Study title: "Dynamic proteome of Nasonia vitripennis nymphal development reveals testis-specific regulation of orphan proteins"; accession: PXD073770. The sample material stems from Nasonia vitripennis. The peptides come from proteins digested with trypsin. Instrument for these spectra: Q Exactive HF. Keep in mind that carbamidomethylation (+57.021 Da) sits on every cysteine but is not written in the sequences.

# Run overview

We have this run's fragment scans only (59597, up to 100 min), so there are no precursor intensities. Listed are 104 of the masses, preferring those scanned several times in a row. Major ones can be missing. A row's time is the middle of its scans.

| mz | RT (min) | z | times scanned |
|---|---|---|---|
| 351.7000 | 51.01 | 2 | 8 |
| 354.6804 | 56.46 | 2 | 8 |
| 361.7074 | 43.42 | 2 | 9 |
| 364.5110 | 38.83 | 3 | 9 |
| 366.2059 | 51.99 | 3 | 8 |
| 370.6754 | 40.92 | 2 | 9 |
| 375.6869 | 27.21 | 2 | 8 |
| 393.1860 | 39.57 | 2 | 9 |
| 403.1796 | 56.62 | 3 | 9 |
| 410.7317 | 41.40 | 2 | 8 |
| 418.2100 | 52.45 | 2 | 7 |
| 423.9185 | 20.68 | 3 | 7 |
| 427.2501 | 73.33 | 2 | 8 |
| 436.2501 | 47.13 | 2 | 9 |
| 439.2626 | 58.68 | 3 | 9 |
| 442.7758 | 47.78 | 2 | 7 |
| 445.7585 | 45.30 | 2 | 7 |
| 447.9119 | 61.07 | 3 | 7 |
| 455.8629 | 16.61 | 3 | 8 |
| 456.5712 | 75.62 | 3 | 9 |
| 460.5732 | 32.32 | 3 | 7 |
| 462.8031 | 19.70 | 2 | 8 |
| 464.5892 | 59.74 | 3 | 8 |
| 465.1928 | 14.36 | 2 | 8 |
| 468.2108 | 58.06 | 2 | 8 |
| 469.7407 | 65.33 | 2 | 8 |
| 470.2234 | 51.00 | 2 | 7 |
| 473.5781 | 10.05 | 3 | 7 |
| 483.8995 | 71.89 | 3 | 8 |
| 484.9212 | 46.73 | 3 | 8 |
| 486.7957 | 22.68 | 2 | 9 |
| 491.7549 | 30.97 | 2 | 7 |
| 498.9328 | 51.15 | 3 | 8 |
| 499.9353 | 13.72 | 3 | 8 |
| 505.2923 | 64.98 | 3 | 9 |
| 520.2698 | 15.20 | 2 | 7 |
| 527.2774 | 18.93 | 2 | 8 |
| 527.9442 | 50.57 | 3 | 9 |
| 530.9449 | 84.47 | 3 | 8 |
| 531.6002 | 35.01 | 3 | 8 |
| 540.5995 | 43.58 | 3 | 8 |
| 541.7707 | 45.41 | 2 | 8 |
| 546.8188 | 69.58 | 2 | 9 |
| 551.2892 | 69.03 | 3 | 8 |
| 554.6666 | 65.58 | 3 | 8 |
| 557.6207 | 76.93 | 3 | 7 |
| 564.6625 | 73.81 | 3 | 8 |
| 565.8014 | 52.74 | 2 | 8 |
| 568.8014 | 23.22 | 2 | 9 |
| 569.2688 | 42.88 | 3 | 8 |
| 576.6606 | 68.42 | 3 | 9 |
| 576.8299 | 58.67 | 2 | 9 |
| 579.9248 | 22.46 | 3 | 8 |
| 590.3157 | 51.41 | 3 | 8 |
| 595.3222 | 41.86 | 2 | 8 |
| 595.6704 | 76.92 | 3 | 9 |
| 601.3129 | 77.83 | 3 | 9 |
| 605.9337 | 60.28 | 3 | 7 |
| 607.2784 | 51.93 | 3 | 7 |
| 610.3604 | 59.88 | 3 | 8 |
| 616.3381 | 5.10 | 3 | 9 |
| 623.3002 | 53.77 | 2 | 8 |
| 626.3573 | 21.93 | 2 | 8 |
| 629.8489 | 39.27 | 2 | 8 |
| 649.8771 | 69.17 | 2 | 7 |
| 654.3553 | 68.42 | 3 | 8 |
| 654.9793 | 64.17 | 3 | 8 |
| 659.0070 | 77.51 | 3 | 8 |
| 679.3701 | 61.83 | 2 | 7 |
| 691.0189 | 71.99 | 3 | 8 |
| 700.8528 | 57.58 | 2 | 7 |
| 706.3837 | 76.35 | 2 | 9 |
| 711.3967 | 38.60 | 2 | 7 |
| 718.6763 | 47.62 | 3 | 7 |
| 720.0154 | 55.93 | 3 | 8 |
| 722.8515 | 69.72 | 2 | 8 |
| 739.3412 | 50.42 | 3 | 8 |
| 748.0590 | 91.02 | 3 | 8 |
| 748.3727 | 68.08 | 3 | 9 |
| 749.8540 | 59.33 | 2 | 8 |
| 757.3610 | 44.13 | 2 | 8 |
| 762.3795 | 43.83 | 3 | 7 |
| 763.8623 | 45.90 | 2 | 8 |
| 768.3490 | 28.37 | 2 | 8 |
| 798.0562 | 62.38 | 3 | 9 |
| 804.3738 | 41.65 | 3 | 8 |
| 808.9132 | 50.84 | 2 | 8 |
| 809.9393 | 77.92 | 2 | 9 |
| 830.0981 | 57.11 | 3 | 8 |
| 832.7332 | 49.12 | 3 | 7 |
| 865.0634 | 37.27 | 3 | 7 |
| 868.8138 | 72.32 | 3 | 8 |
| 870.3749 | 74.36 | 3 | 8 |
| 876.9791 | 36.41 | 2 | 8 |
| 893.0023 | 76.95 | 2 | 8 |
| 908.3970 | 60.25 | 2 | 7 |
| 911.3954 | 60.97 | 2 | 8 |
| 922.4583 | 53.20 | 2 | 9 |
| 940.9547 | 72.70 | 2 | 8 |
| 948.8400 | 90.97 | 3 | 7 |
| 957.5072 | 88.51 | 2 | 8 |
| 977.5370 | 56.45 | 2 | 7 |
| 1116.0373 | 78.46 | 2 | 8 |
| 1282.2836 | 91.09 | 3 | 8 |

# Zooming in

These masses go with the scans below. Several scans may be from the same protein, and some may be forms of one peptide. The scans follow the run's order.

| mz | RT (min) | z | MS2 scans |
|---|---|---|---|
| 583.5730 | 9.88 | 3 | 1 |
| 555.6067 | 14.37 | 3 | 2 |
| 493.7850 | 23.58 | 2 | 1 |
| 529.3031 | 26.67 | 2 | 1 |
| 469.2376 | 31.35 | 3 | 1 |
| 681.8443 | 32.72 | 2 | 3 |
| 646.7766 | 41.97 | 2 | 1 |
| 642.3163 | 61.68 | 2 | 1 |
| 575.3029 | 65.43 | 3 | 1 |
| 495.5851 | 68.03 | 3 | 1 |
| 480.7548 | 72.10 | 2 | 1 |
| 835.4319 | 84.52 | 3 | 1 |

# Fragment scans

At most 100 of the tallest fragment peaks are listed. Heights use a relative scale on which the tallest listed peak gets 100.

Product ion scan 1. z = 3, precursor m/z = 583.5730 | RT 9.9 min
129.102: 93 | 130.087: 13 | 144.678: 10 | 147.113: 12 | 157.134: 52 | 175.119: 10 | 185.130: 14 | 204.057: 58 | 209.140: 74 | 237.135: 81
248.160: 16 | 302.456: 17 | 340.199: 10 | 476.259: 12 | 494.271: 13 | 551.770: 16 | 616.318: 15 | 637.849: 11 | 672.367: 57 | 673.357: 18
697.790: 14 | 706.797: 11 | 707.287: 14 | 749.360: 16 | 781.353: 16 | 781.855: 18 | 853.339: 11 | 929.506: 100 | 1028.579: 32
Ranking: no peptide assigned

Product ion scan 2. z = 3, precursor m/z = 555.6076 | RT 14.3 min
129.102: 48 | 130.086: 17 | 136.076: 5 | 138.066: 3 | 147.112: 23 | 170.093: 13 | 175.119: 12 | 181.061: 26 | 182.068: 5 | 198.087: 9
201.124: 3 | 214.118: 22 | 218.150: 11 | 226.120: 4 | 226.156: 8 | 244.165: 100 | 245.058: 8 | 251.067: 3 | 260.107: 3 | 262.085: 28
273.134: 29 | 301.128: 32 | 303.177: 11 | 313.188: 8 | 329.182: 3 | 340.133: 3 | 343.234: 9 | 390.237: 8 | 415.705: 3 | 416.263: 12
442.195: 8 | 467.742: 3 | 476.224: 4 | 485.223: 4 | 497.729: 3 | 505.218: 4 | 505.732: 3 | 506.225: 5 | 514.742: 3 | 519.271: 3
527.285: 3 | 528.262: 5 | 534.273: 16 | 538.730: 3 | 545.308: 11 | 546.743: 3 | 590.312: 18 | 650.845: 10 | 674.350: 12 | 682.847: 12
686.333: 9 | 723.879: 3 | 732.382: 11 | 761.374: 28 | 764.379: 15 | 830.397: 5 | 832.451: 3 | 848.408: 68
Ranking:
1) HYGGLTGM[Oxidation]NKAETAAK [99%]
Peak annotations:
y1-18 129.102
y1-17 130.086
immonium Y 136.076
y1 147.112
y2-17 201.124
y2 218.150
a2 273.134
b2 301.128
internal KAE 329.182
y4 390.237
y5 519.271
b5 528.262
precursor-64(3+) 534.273
y6 590.312
y14-64(2+) 650.845
y14(2+) 682.847
b7 686.333
y15-64(2+) 732.382
y15(2+) 764.379
y8 832.451
Another precursor seems to contribute: NM[Oxidation]SSEELQR (2+), giving y1 175.119, b2 262.085, y2 303.177, y3 416.263, y4 545.308, y5 674.350, y6 761.374, y7 848.408

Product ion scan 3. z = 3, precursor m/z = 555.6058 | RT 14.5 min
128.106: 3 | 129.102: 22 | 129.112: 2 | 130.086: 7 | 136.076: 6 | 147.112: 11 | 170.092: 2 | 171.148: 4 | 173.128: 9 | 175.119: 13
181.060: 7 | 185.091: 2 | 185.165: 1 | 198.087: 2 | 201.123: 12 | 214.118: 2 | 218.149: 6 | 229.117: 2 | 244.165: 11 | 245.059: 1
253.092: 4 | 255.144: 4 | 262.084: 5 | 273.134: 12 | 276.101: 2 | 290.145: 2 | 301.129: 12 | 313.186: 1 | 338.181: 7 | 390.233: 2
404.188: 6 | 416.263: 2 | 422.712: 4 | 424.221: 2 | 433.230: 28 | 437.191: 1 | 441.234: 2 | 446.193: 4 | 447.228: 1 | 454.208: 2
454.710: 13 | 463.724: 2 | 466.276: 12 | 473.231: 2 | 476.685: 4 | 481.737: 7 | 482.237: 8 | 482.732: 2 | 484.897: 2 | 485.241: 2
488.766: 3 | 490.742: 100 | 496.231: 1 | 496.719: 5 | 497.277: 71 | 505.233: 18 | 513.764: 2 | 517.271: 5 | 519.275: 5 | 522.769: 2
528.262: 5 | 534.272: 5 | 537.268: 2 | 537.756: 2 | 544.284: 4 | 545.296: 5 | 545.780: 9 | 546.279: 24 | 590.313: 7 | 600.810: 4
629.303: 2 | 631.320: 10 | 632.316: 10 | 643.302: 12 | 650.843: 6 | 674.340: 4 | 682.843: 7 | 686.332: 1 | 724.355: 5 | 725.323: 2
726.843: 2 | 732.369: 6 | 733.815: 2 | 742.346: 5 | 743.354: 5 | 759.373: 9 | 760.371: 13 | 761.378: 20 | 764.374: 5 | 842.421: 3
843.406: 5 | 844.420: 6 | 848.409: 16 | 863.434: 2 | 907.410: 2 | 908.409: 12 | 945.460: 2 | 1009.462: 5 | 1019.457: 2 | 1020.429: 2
The same precursor as scan 2 and at about the same time. Recurring here: scan 2's b2, y1, y2, y4, y5, y6, y14(2+) and y15(2+).
Ranking:
1) HYGGLTGM[Oxidation]NKAETAAK [99%]
Peak annotations:
y1-18 129.102
y1-17 130.086
immonium Y 136.076
y1 147.112
y2-17 201.123
y2 218.149
a2 273.134
b2 301.129
y4 390.233
y9-17(2+) 481.737
y9-17(2+) iso1 482.237
y5 519.275
precursor-64(3+) 534.272
y6 590.313
b6 629.303
y14-64(2+) 650.843
y14(2+) 682.843
y15(2+) 764.374
Another precursor seems to contribute: NM[Oxidation]SSEELQR (2+), giving y1 175.119, b2 262.084, y3 416.263, y5 674.340, y6 761.378, y7 848.409

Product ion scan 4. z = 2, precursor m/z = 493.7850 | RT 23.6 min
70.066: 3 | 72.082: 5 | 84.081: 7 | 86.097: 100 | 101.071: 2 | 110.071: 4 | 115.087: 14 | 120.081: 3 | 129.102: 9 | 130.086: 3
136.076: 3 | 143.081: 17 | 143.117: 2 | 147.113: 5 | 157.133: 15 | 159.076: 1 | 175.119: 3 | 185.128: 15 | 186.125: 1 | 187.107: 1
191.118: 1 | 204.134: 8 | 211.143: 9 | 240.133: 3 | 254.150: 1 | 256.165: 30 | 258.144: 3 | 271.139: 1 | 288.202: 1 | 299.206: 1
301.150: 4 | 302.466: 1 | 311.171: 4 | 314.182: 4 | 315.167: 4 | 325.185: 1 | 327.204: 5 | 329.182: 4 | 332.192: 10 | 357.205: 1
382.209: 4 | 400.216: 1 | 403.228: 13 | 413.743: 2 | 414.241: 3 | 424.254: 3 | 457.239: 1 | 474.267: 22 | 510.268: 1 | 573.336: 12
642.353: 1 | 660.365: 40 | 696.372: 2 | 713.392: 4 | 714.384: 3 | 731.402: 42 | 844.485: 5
Ranking:
1) AAIASVAAQGK [99%]
Peak annotations:
immonium V 72.082
immonium K-17 84.081
immonium L/I 86.097
immonium Q 101.071
a2 115.087
y1-18 129.102
y1-17 130.086
b2 143.081
y1 147.113
internal AI-28 157.133
internal AS 159.076
internal AI 185.128
y2-18 186.125
y2-17 187.107
y2 204.134
internal ASV-18 240.133
b3 256.165
internal ASV 258.144
internal AAQ 271.139
a4 299.206
y3-18 314.182
y3-17 315.167
b4 327.204
internal ASVA 329.182
y3 332.192
y4 403.228
y9-18(2+) 413.743
y5-17 457.239
y5 474.267
y6 573.336
y7-18 642.353
y7 660.365
y8-18 713.392
y8-17 714.384
y8 731.402
y9 844.485

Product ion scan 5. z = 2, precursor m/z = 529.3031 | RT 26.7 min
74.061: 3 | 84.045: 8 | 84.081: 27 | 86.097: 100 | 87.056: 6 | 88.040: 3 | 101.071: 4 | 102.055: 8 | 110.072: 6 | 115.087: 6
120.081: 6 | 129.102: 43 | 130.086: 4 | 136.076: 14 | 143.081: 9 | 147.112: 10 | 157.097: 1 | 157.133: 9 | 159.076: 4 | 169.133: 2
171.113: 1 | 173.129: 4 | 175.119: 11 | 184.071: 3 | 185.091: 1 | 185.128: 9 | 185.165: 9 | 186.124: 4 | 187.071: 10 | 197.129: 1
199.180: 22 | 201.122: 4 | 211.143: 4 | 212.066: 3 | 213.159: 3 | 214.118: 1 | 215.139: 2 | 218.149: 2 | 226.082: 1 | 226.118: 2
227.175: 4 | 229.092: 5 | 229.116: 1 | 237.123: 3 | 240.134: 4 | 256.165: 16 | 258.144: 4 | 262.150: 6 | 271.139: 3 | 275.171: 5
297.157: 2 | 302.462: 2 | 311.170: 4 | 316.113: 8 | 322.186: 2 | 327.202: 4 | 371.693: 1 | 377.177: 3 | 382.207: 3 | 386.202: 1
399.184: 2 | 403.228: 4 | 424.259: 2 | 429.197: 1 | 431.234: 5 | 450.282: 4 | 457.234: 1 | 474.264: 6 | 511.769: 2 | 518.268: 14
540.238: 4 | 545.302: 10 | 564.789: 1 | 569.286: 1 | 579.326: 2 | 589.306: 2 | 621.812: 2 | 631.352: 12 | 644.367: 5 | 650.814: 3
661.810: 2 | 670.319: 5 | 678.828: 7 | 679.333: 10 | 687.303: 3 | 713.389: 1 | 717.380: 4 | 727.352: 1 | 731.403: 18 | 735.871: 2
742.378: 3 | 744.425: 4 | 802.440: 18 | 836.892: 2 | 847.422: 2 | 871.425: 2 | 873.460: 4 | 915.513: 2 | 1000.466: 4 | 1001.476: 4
Against scan 4, the neutral mass is about 71.04 Da heavier. Shared peaks include that scan's b2, b3 and b4. Moved by the same mass: that scan's y1 to 218.149 (y2 here), y2 to 275.171 (y3 here), y3 to 403.228 (y4 here), y4 to 474.264 (y5 here), y5 to 545.302 (y6 here).
Ranking:
1) AAIASVAAQGKA [99%]
Peak annotations:
immonium Q-17 84.045
immonium K-17 84.081
immonium L/I 86.097
immonium Q 101.071
a2 115.087
b2 143.081
y2-17 201.122
y2 218.149
b3 256.165
y3-17 258.144
internal AAQ 271.139
y3 275.171
b4 327.202
y4-17 386.202
y4 403.228
y5 474.264
y6 545.302
y7 644.367
y8-18 713.389
y8 731.403
y9 802.440

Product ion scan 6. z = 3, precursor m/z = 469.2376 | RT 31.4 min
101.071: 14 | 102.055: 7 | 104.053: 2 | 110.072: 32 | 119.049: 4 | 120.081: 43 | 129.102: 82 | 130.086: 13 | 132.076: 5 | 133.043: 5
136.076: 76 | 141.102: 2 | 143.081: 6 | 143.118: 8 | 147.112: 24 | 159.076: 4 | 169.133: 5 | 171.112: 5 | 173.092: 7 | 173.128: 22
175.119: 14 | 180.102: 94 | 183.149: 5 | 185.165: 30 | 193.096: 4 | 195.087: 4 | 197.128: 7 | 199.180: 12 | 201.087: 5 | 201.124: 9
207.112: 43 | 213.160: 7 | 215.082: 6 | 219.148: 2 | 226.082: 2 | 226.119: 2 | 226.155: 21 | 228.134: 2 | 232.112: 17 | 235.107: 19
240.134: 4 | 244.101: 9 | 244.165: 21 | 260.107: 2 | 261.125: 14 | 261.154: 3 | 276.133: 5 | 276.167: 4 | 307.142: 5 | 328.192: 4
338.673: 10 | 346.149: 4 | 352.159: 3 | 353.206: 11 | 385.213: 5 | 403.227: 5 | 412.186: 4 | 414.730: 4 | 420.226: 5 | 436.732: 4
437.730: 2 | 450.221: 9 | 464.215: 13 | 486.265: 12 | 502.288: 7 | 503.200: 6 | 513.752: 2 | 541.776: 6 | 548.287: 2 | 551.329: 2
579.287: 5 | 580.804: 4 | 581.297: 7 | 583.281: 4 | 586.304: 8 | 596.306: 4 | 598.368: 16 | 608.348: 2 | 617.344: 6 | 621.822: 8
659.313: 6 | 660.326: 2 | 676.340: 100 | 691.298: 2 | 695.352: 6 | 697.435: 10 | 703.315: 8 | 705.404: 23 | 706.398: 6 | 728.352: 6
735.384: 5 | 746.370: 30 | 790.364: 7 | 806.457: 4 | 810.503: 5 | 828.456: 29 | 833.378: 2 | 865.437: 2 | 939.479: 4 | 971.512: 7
Ranking:
1) YAAEPKPEEFPK [99%]
Peak annotations:
immonium E 102.055
immonium F 120.081
y1-18 129.102
y1-17 130.086
immonium Y 136.076
y1 147.112
a2 207.112
y2-18 226.155
b2 235.107
y2 244.165
y7(2+) 437.730
y8(2+) 486.265
y9-18(2+) 541.776
y10(2+) 586.304
y11(2+) 621.822
b6 660.326
y6-18 728.352
y6 746.370
y8 971.512

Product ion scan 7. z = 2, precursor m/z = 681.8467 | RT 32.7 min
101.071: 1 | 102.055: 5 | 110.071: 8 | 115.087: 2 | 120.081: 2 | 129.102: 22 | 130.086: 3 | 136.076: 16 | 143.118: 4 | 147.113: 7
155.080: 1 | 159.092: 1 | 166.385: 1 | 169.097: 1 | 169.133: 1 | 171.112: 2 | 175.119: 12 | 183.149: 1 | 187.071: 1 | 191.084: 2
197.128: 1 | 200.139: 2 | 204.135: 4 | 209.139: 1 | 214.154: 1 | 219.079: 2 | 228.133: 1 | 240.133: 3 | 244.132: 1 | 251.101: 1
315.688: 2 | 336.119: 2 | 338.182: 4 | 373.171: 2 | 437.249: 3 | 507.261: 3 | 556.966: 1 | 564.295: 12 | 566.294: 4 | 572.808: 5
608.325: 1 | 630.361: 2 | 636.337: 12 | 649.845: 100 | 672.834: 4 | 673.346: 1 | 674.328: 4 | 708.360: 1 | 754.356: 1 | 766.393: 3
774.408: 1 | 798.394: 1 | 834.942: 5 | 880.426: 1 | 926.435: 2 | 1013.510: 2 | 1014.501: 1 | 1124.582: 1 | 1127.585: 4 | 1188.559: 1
Ranking:
1) M[Oxidation]GYVFLAQVYR [45%]
2) M[Oxidation]APPRVEEYVR [20%]
The fragments do not clearly separate these candidates.
Peak annotations (first sequence):
immonium Q 101.071
immonium F 120.081
immonium Y 136.076
y1 175.119
y2 338.182
y3 437.249
y10(2+) 608.325
y5 636.337
precursor-64(2+) 649.845
precursor-18(2+) 672.834
precursor-17(2+) 673.346
b7 798.394
b8 926.435
b10 1188.559

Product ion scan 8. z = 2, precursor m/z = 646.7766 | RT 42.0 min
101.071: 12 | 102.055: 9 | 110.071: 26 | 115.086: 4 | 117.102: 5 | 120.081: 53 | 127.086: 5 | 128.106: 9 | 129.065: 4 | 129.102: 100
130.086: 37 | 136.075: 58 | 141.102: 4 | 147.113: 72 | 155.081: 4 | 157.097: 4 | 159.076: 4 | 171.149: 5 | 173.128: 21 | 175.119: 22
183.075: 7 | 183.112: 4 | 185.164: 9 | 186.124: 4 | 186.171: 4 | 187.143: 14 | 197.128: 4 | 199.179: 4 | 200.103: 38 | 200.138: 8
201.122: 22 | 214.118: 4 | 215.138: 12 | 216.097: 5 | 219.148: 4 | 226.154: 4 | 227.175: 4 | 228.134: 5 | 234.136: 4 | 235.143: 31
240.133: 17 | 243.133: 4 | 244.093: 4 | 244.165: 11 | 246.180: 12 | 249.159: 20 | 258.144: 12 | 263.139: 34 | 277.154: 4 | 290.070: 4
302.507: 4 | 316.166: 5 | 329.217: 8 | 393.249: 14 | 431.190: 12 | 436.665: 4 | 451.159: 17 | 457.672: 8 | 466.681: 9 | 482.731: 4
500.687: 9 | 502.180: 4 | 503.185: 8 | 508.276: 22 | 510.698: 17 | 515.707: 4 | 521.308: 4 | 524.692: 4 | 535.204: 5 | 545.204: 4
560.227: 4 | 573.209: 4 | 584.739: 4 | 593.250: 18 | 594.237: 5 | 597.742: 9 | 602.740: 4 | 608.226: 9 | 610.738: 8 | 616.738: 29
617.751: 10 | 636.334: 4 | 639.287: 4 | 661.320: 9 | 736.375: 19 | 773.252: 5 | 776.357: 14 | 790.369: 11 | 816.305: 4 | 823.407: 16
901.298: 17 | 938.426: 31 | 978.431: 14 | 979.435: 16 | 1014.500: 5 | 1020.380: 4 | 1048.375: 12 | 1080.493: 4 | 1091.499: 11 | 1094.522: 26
Ranking: no peptide assigned

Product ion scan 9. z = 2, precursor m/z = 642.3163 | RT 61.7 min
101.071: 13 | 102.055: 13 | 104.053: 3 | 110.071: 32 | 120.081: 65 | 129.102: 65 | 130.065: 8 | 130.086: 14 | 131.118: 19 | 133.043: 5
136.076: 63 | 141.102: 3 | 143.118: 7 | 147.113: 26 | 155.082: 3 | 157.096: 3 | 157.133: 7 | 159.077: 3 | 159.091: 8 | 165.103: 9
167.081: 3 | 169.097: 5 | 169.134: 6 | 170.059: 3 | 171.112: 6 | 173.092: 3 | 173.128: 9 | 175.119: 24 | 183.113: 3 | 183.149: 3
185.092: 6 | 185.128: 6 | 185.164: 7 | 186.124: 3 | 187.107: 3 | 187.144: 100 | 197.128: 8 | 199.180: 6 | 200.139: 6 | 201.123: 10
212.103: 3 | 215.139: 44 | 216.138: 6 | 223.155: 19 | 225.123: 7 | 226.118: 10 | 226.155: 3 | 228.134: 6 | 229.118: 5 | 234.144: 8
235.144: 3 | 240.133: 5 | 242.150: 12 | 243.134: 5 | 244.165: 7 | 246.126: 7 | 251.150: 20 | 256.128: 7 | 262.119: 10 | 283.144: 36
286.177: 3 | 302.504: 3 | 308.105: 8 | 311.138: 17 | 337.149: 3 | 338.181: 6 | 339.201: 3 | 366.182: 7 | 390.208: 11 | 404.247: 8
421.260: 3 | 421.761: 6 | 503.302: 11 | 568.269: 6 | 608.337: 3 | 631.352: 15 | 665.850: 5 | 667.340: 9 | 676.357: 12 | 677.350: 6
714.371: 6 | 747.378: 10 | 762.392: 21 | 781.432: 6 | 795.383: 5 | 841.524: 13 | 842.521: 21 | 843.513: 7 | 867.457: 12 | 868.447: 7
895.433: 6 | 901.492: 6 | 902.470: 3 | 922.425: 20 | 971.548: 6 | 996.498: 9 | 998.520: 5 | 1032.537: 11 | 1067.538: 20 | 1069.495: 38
Ranking:
1) TIFCMQLSQR [99%]
Peak annotations:
immonium Q 101.071
immonium M 104.053
immonium F 120.081
immonium C(cam) 133.043
y1 175.119
a2 187.144
b2-18 197.128
b2 215.139
y3 390.208
y5 631.352
y6 762.392
y7 922.425
y8 1069.495
Another precursor seems to contribute: TLAESLVTEYR (2+), giving b3 286.177, y2 338.181, y4 568.269, y5 667.340, y7 867.457, y8 996.498, y9 1067.538

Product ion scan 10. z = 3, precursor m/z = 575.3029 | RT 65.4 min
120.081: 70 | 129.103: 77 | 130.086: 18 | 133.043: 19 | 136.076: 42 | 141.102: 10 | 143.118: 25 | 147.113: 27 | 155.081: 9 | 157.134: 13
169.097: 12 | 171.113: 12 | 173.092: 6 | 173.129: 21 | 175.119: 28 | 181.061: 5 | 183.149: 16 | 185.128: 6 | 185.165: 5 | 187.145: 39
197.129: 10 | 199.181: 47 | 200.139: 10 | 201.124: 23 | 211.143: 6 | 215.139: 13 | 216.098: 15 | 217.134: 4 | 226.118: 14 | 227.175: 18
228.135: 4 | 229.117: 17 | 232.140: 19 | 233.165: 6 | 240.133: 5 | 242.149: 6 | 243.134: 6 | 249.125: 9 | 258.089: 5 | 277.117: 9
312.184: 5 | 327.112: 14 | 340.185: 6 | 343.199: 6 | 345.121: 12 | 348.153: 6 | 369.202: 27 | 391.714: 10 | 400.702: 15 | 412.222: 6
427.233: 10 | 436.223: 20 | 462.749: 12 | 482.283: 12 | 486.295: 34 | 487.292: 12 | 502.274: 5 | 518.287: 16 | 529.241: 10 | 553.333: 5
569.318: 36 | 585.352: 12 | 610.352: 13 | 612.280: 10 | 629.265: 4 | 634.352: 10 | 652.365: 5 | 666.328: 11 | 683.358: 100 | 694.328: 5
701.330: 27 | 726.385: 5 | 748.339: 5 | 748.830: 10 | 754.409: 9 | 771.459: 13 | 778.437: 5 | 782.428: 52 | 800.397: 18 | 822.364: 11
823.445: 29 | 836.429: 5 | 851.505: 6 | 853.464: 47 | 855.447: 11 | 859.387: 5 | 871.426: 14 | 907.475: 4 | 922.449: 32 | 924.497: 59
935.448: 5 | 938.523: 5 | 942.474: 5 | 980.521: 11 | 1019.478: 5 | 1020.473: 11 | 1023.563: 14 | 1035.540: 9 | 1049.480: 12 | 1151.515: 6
Ranking:
1) CPSIATAVAAVNSLHGR [98%]
Peak annotations:
a1 133.043
y1 175.119
y2 232.140
internal AVA 242.149
b2 258.089
b3-18 327.112
internal ATAV 343.199
b3 345.121
y3 369.202
y7(2+) 391.714
y8(2+) 427.233
y9(2+) 462.749
y4 482.283
b5 529.241
y5 569.318
b6-18 612.280
y6-17 666.328
y6 683.358
b7 701.330
y7 782.428
b8 800.397
y8-17 836.429
y8 853.464
b9 871.426
y9-17 907.475
y9 924.497
b10 942.474
y10 1023.563

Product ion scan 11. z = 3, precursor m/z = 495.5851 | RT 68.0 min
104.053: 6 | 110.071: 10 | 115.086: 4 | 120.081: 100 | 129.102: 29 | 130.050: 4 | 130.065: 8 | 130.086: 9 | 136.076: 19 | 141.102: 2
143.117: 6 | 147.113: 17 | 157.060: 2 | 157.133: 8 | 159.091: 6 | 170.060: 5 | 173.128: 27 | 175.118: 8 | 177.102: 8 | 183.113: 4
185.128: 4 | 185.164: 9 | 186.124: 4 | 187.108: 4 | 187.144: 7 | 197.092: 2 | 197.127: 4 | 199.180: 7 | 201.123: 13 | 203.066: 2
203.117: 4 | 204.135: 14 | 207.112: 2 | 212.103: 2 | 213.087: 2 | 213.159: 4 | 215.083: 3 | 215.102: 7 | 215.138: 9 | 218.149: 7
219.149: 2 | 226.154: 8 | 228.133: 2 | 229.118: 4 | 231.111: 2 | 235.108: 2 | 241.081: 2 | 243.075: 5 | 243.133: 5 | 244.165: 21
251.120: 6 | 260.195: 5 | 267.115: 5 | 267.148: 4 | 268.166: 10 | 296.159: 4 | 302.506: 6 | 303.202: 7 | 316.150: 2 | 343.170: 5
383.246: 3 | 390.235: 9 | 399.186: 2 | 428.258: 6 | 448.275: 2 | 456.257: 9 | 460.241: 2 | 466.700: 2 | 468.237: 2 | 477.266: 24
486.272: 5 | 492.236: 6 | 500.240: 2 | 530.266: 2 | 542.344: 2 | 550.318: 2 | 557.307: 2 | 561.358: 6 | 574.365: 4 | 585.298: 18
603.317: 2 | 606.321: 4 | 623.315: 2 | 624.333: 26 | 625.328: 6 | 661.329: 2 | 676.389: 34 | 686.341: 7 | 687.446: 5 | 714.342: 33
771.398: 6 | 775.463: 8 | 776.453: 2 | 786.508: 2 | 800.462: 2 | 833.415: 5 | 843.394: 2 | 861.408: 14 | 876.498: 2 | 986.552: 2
Ranking:
1) ARDLEEFFSSVGK [99%]
Peak annotations:
immonium F 120.081
y1-18 129.102
y1-17 130.086
y1 147.113
y2-18 186.124
y2-17 187.108
y2 204.135
y3 303.202
b3 343.170
y4 390.235
a4 428.258
b4 456.257
y5-17 460.241
y5 477.266
a5 557.307
b5 585.298
y6-18 606.321
y6 624.333
a6 686.341
b6 714.342
y7 771.398
a7 833.415
b7-18 843.394
b7 861.408

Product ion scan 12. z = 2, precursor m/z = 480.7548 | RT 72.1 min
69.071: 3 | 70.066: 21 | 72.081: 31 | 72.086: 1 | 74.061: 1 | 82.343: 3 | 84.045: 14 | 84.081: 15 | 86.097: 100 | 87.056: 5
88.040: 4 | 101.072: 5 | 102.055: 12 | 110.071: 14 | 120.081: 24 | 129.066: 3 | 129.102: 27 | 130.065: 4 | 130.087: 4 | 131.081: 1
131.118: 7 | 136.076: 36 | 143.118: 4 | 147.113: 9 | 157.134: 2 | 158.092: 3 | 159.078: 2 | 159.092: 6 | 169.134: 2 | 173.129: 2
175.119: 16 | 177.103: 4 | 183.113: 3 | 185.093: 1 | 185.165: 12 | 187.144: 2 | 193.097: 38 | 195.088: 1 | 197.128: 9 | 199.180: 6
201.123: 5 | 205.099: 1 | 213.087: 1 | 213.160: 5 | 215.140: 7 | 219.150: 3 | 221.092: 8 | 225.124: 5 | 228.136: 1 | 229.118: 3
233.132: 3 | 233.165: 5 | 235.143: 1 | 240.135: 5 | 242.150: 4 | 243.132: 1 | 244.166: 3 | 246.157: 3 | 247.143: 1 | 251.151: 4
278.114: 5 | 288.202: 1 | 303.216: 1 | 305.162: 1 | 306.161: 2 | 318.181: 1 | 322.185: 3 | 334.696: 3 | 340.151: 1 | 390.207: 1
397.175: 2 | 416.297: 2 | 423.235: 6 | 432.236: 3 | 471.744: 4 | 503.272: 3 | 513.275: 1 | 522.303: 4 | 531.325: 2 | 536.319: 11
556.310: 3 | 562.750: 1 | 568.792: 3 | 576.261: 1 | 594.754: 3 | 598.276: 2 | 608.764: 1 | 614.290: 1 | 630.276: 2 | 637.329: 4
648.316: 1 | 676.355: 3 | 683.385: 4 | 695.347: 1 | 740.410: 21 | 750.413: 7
Ranking:
1) GYGFLTFR [90%]
Peak annotations:
immonium T 74.061
immonium L/I 86.097
immonium F 120.081
immonium Y 136.076
y1-17 158.092
y1 175.119
internal GF-28 177.103
internal LT-28 187.144
a2 193.097
internal LT-18 197.128
internal GF 205.099
internal LT 215.140
b2 221.092
b3 278.114
y2-17 305.162
internal GFL 318.181
y2 322.185
y3 423.235
precursor-18(2+) 471.744
y4 536.319
y5 683.385
y6 740.410

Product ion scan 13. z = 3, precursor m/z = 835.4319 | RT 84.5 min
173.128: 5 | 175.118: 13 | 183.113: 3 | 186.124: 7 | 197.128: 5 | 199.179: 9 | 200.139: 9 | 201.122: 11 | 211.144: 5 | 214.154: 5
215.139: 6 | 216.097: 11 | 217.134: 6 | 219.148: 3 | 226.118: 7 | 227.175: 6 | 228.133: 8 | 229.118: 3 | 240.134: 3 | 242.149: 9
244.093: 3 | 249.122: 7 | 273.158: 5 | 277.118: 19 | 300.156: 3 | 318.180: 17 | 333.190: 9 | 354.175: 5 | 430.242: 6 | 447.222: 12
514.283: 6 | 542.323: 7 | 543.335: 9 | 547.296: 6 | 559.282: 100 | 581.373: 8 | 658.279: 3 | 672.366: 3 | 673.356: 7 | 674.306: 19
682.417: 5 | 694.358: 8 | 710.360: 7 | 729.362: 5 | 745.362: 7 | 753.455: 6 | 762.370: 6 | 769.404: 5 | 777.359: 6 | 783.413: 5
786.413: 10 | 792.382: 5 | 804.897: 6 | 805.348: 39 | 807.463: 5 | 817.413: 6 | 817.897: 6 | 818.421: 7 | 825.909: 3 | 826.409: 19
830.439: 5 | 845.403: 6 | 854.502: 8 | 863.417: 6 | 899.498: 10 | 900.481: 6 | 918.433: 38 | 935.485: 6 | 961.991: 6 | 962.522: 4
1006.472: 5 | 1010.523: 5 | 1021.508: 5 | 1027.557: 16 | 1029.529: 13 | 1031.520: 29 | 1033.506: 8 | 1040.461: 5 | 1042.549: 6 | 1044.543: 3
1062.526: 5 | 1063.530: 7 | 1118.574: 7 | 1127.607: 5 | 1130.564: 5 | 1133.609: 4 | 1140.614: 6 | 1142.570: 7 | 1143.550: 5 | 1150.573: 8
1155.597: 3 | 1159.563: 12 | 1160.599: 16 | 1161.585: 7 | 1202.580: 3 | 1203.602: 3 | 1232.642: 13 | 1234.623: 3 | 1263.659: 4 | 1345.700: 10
Ranking:
1) GIFEPFGKIENIQLIMDPETGR [99%]
Peak annotations:
y1 175.118
b3 318.180
y3 333.190
internal PFGK 430.242
b4 447.222
y5 559.282
internal PFGKIE 672.366
b12(2+) 673.356
y6 674.306
y7 805.348
y8 918.433
y18(2+) 1029.529
y9 1031.520
b10 1118.574
y10-17 1142.570
y10 1159.563
b11 1232.642
b12 1345.700

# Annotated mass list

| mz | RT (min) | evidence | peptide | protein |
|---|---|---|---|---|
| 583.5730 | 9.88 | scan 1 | unassigned | - |
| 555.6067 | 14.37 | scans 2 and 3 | HYGGLTGM[Oxidation]NKAETAAK | Phosphoglycerate mutase (A0A7M7G4Q8) |
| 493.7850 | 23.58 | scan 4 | AAIASVAAQGK | Phosphoglycerate mutase (A0A7M7G4Q8) |
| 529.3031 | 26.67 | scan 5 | AAIASVAAQGKA | Phosphoglycerate mutase (A0A7M7G4Q8) |
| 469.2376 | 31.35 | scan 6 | YAAEPKPEEFPK | Phosphoglycerate mutase (A0A7M7G4Q8) |
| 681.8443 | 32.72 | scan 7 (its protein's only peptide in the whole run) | M[Oxidation]GYVFLAQVYR (only a guess) | Uncharacterized protein (A0A7M7H4F2), if the peptide is right (rests on one peptide) |
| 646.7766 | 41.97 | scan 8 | unassigned | - |
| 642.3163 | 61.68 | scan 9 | TIFCMQLSQR | RRM domain-containing protein (A0A7M7QA77) |
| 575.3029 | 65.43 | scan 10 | CPSIATAVAAVNSLHGR | RRM domain-containing protein (A0A7M7QA77) |
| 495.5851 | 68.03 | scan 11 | ARDLEEFFSSVGK | RRM domain-containing protein (A0A7M7QA77) |
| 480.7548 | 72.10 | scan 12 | GYGFLTFR | RRM domain-containing protein (A0A7M7QA77) |
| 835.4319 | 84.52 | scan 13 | GIFEPFGKIENIQLIMDPETGR | RRM domain-containing protein (A0A7M7QA77) |

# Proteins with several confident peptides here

- Scans 2, 3, 4, 5 and 6: 4 peptides of Phosphoglycerate mutase (A0A7M7G4Q8). These scans cover residues 91-106, 142-153 and 242-253 of its 254 residues.
- Scans 9, 10, 11, 12 and 13: 5 peptides of RRM domain-containing protein (A0A7M7QA77). These scans cover residues 187-196, 199-211, 302-323, 326-333 and 489-505 of its 545 residues.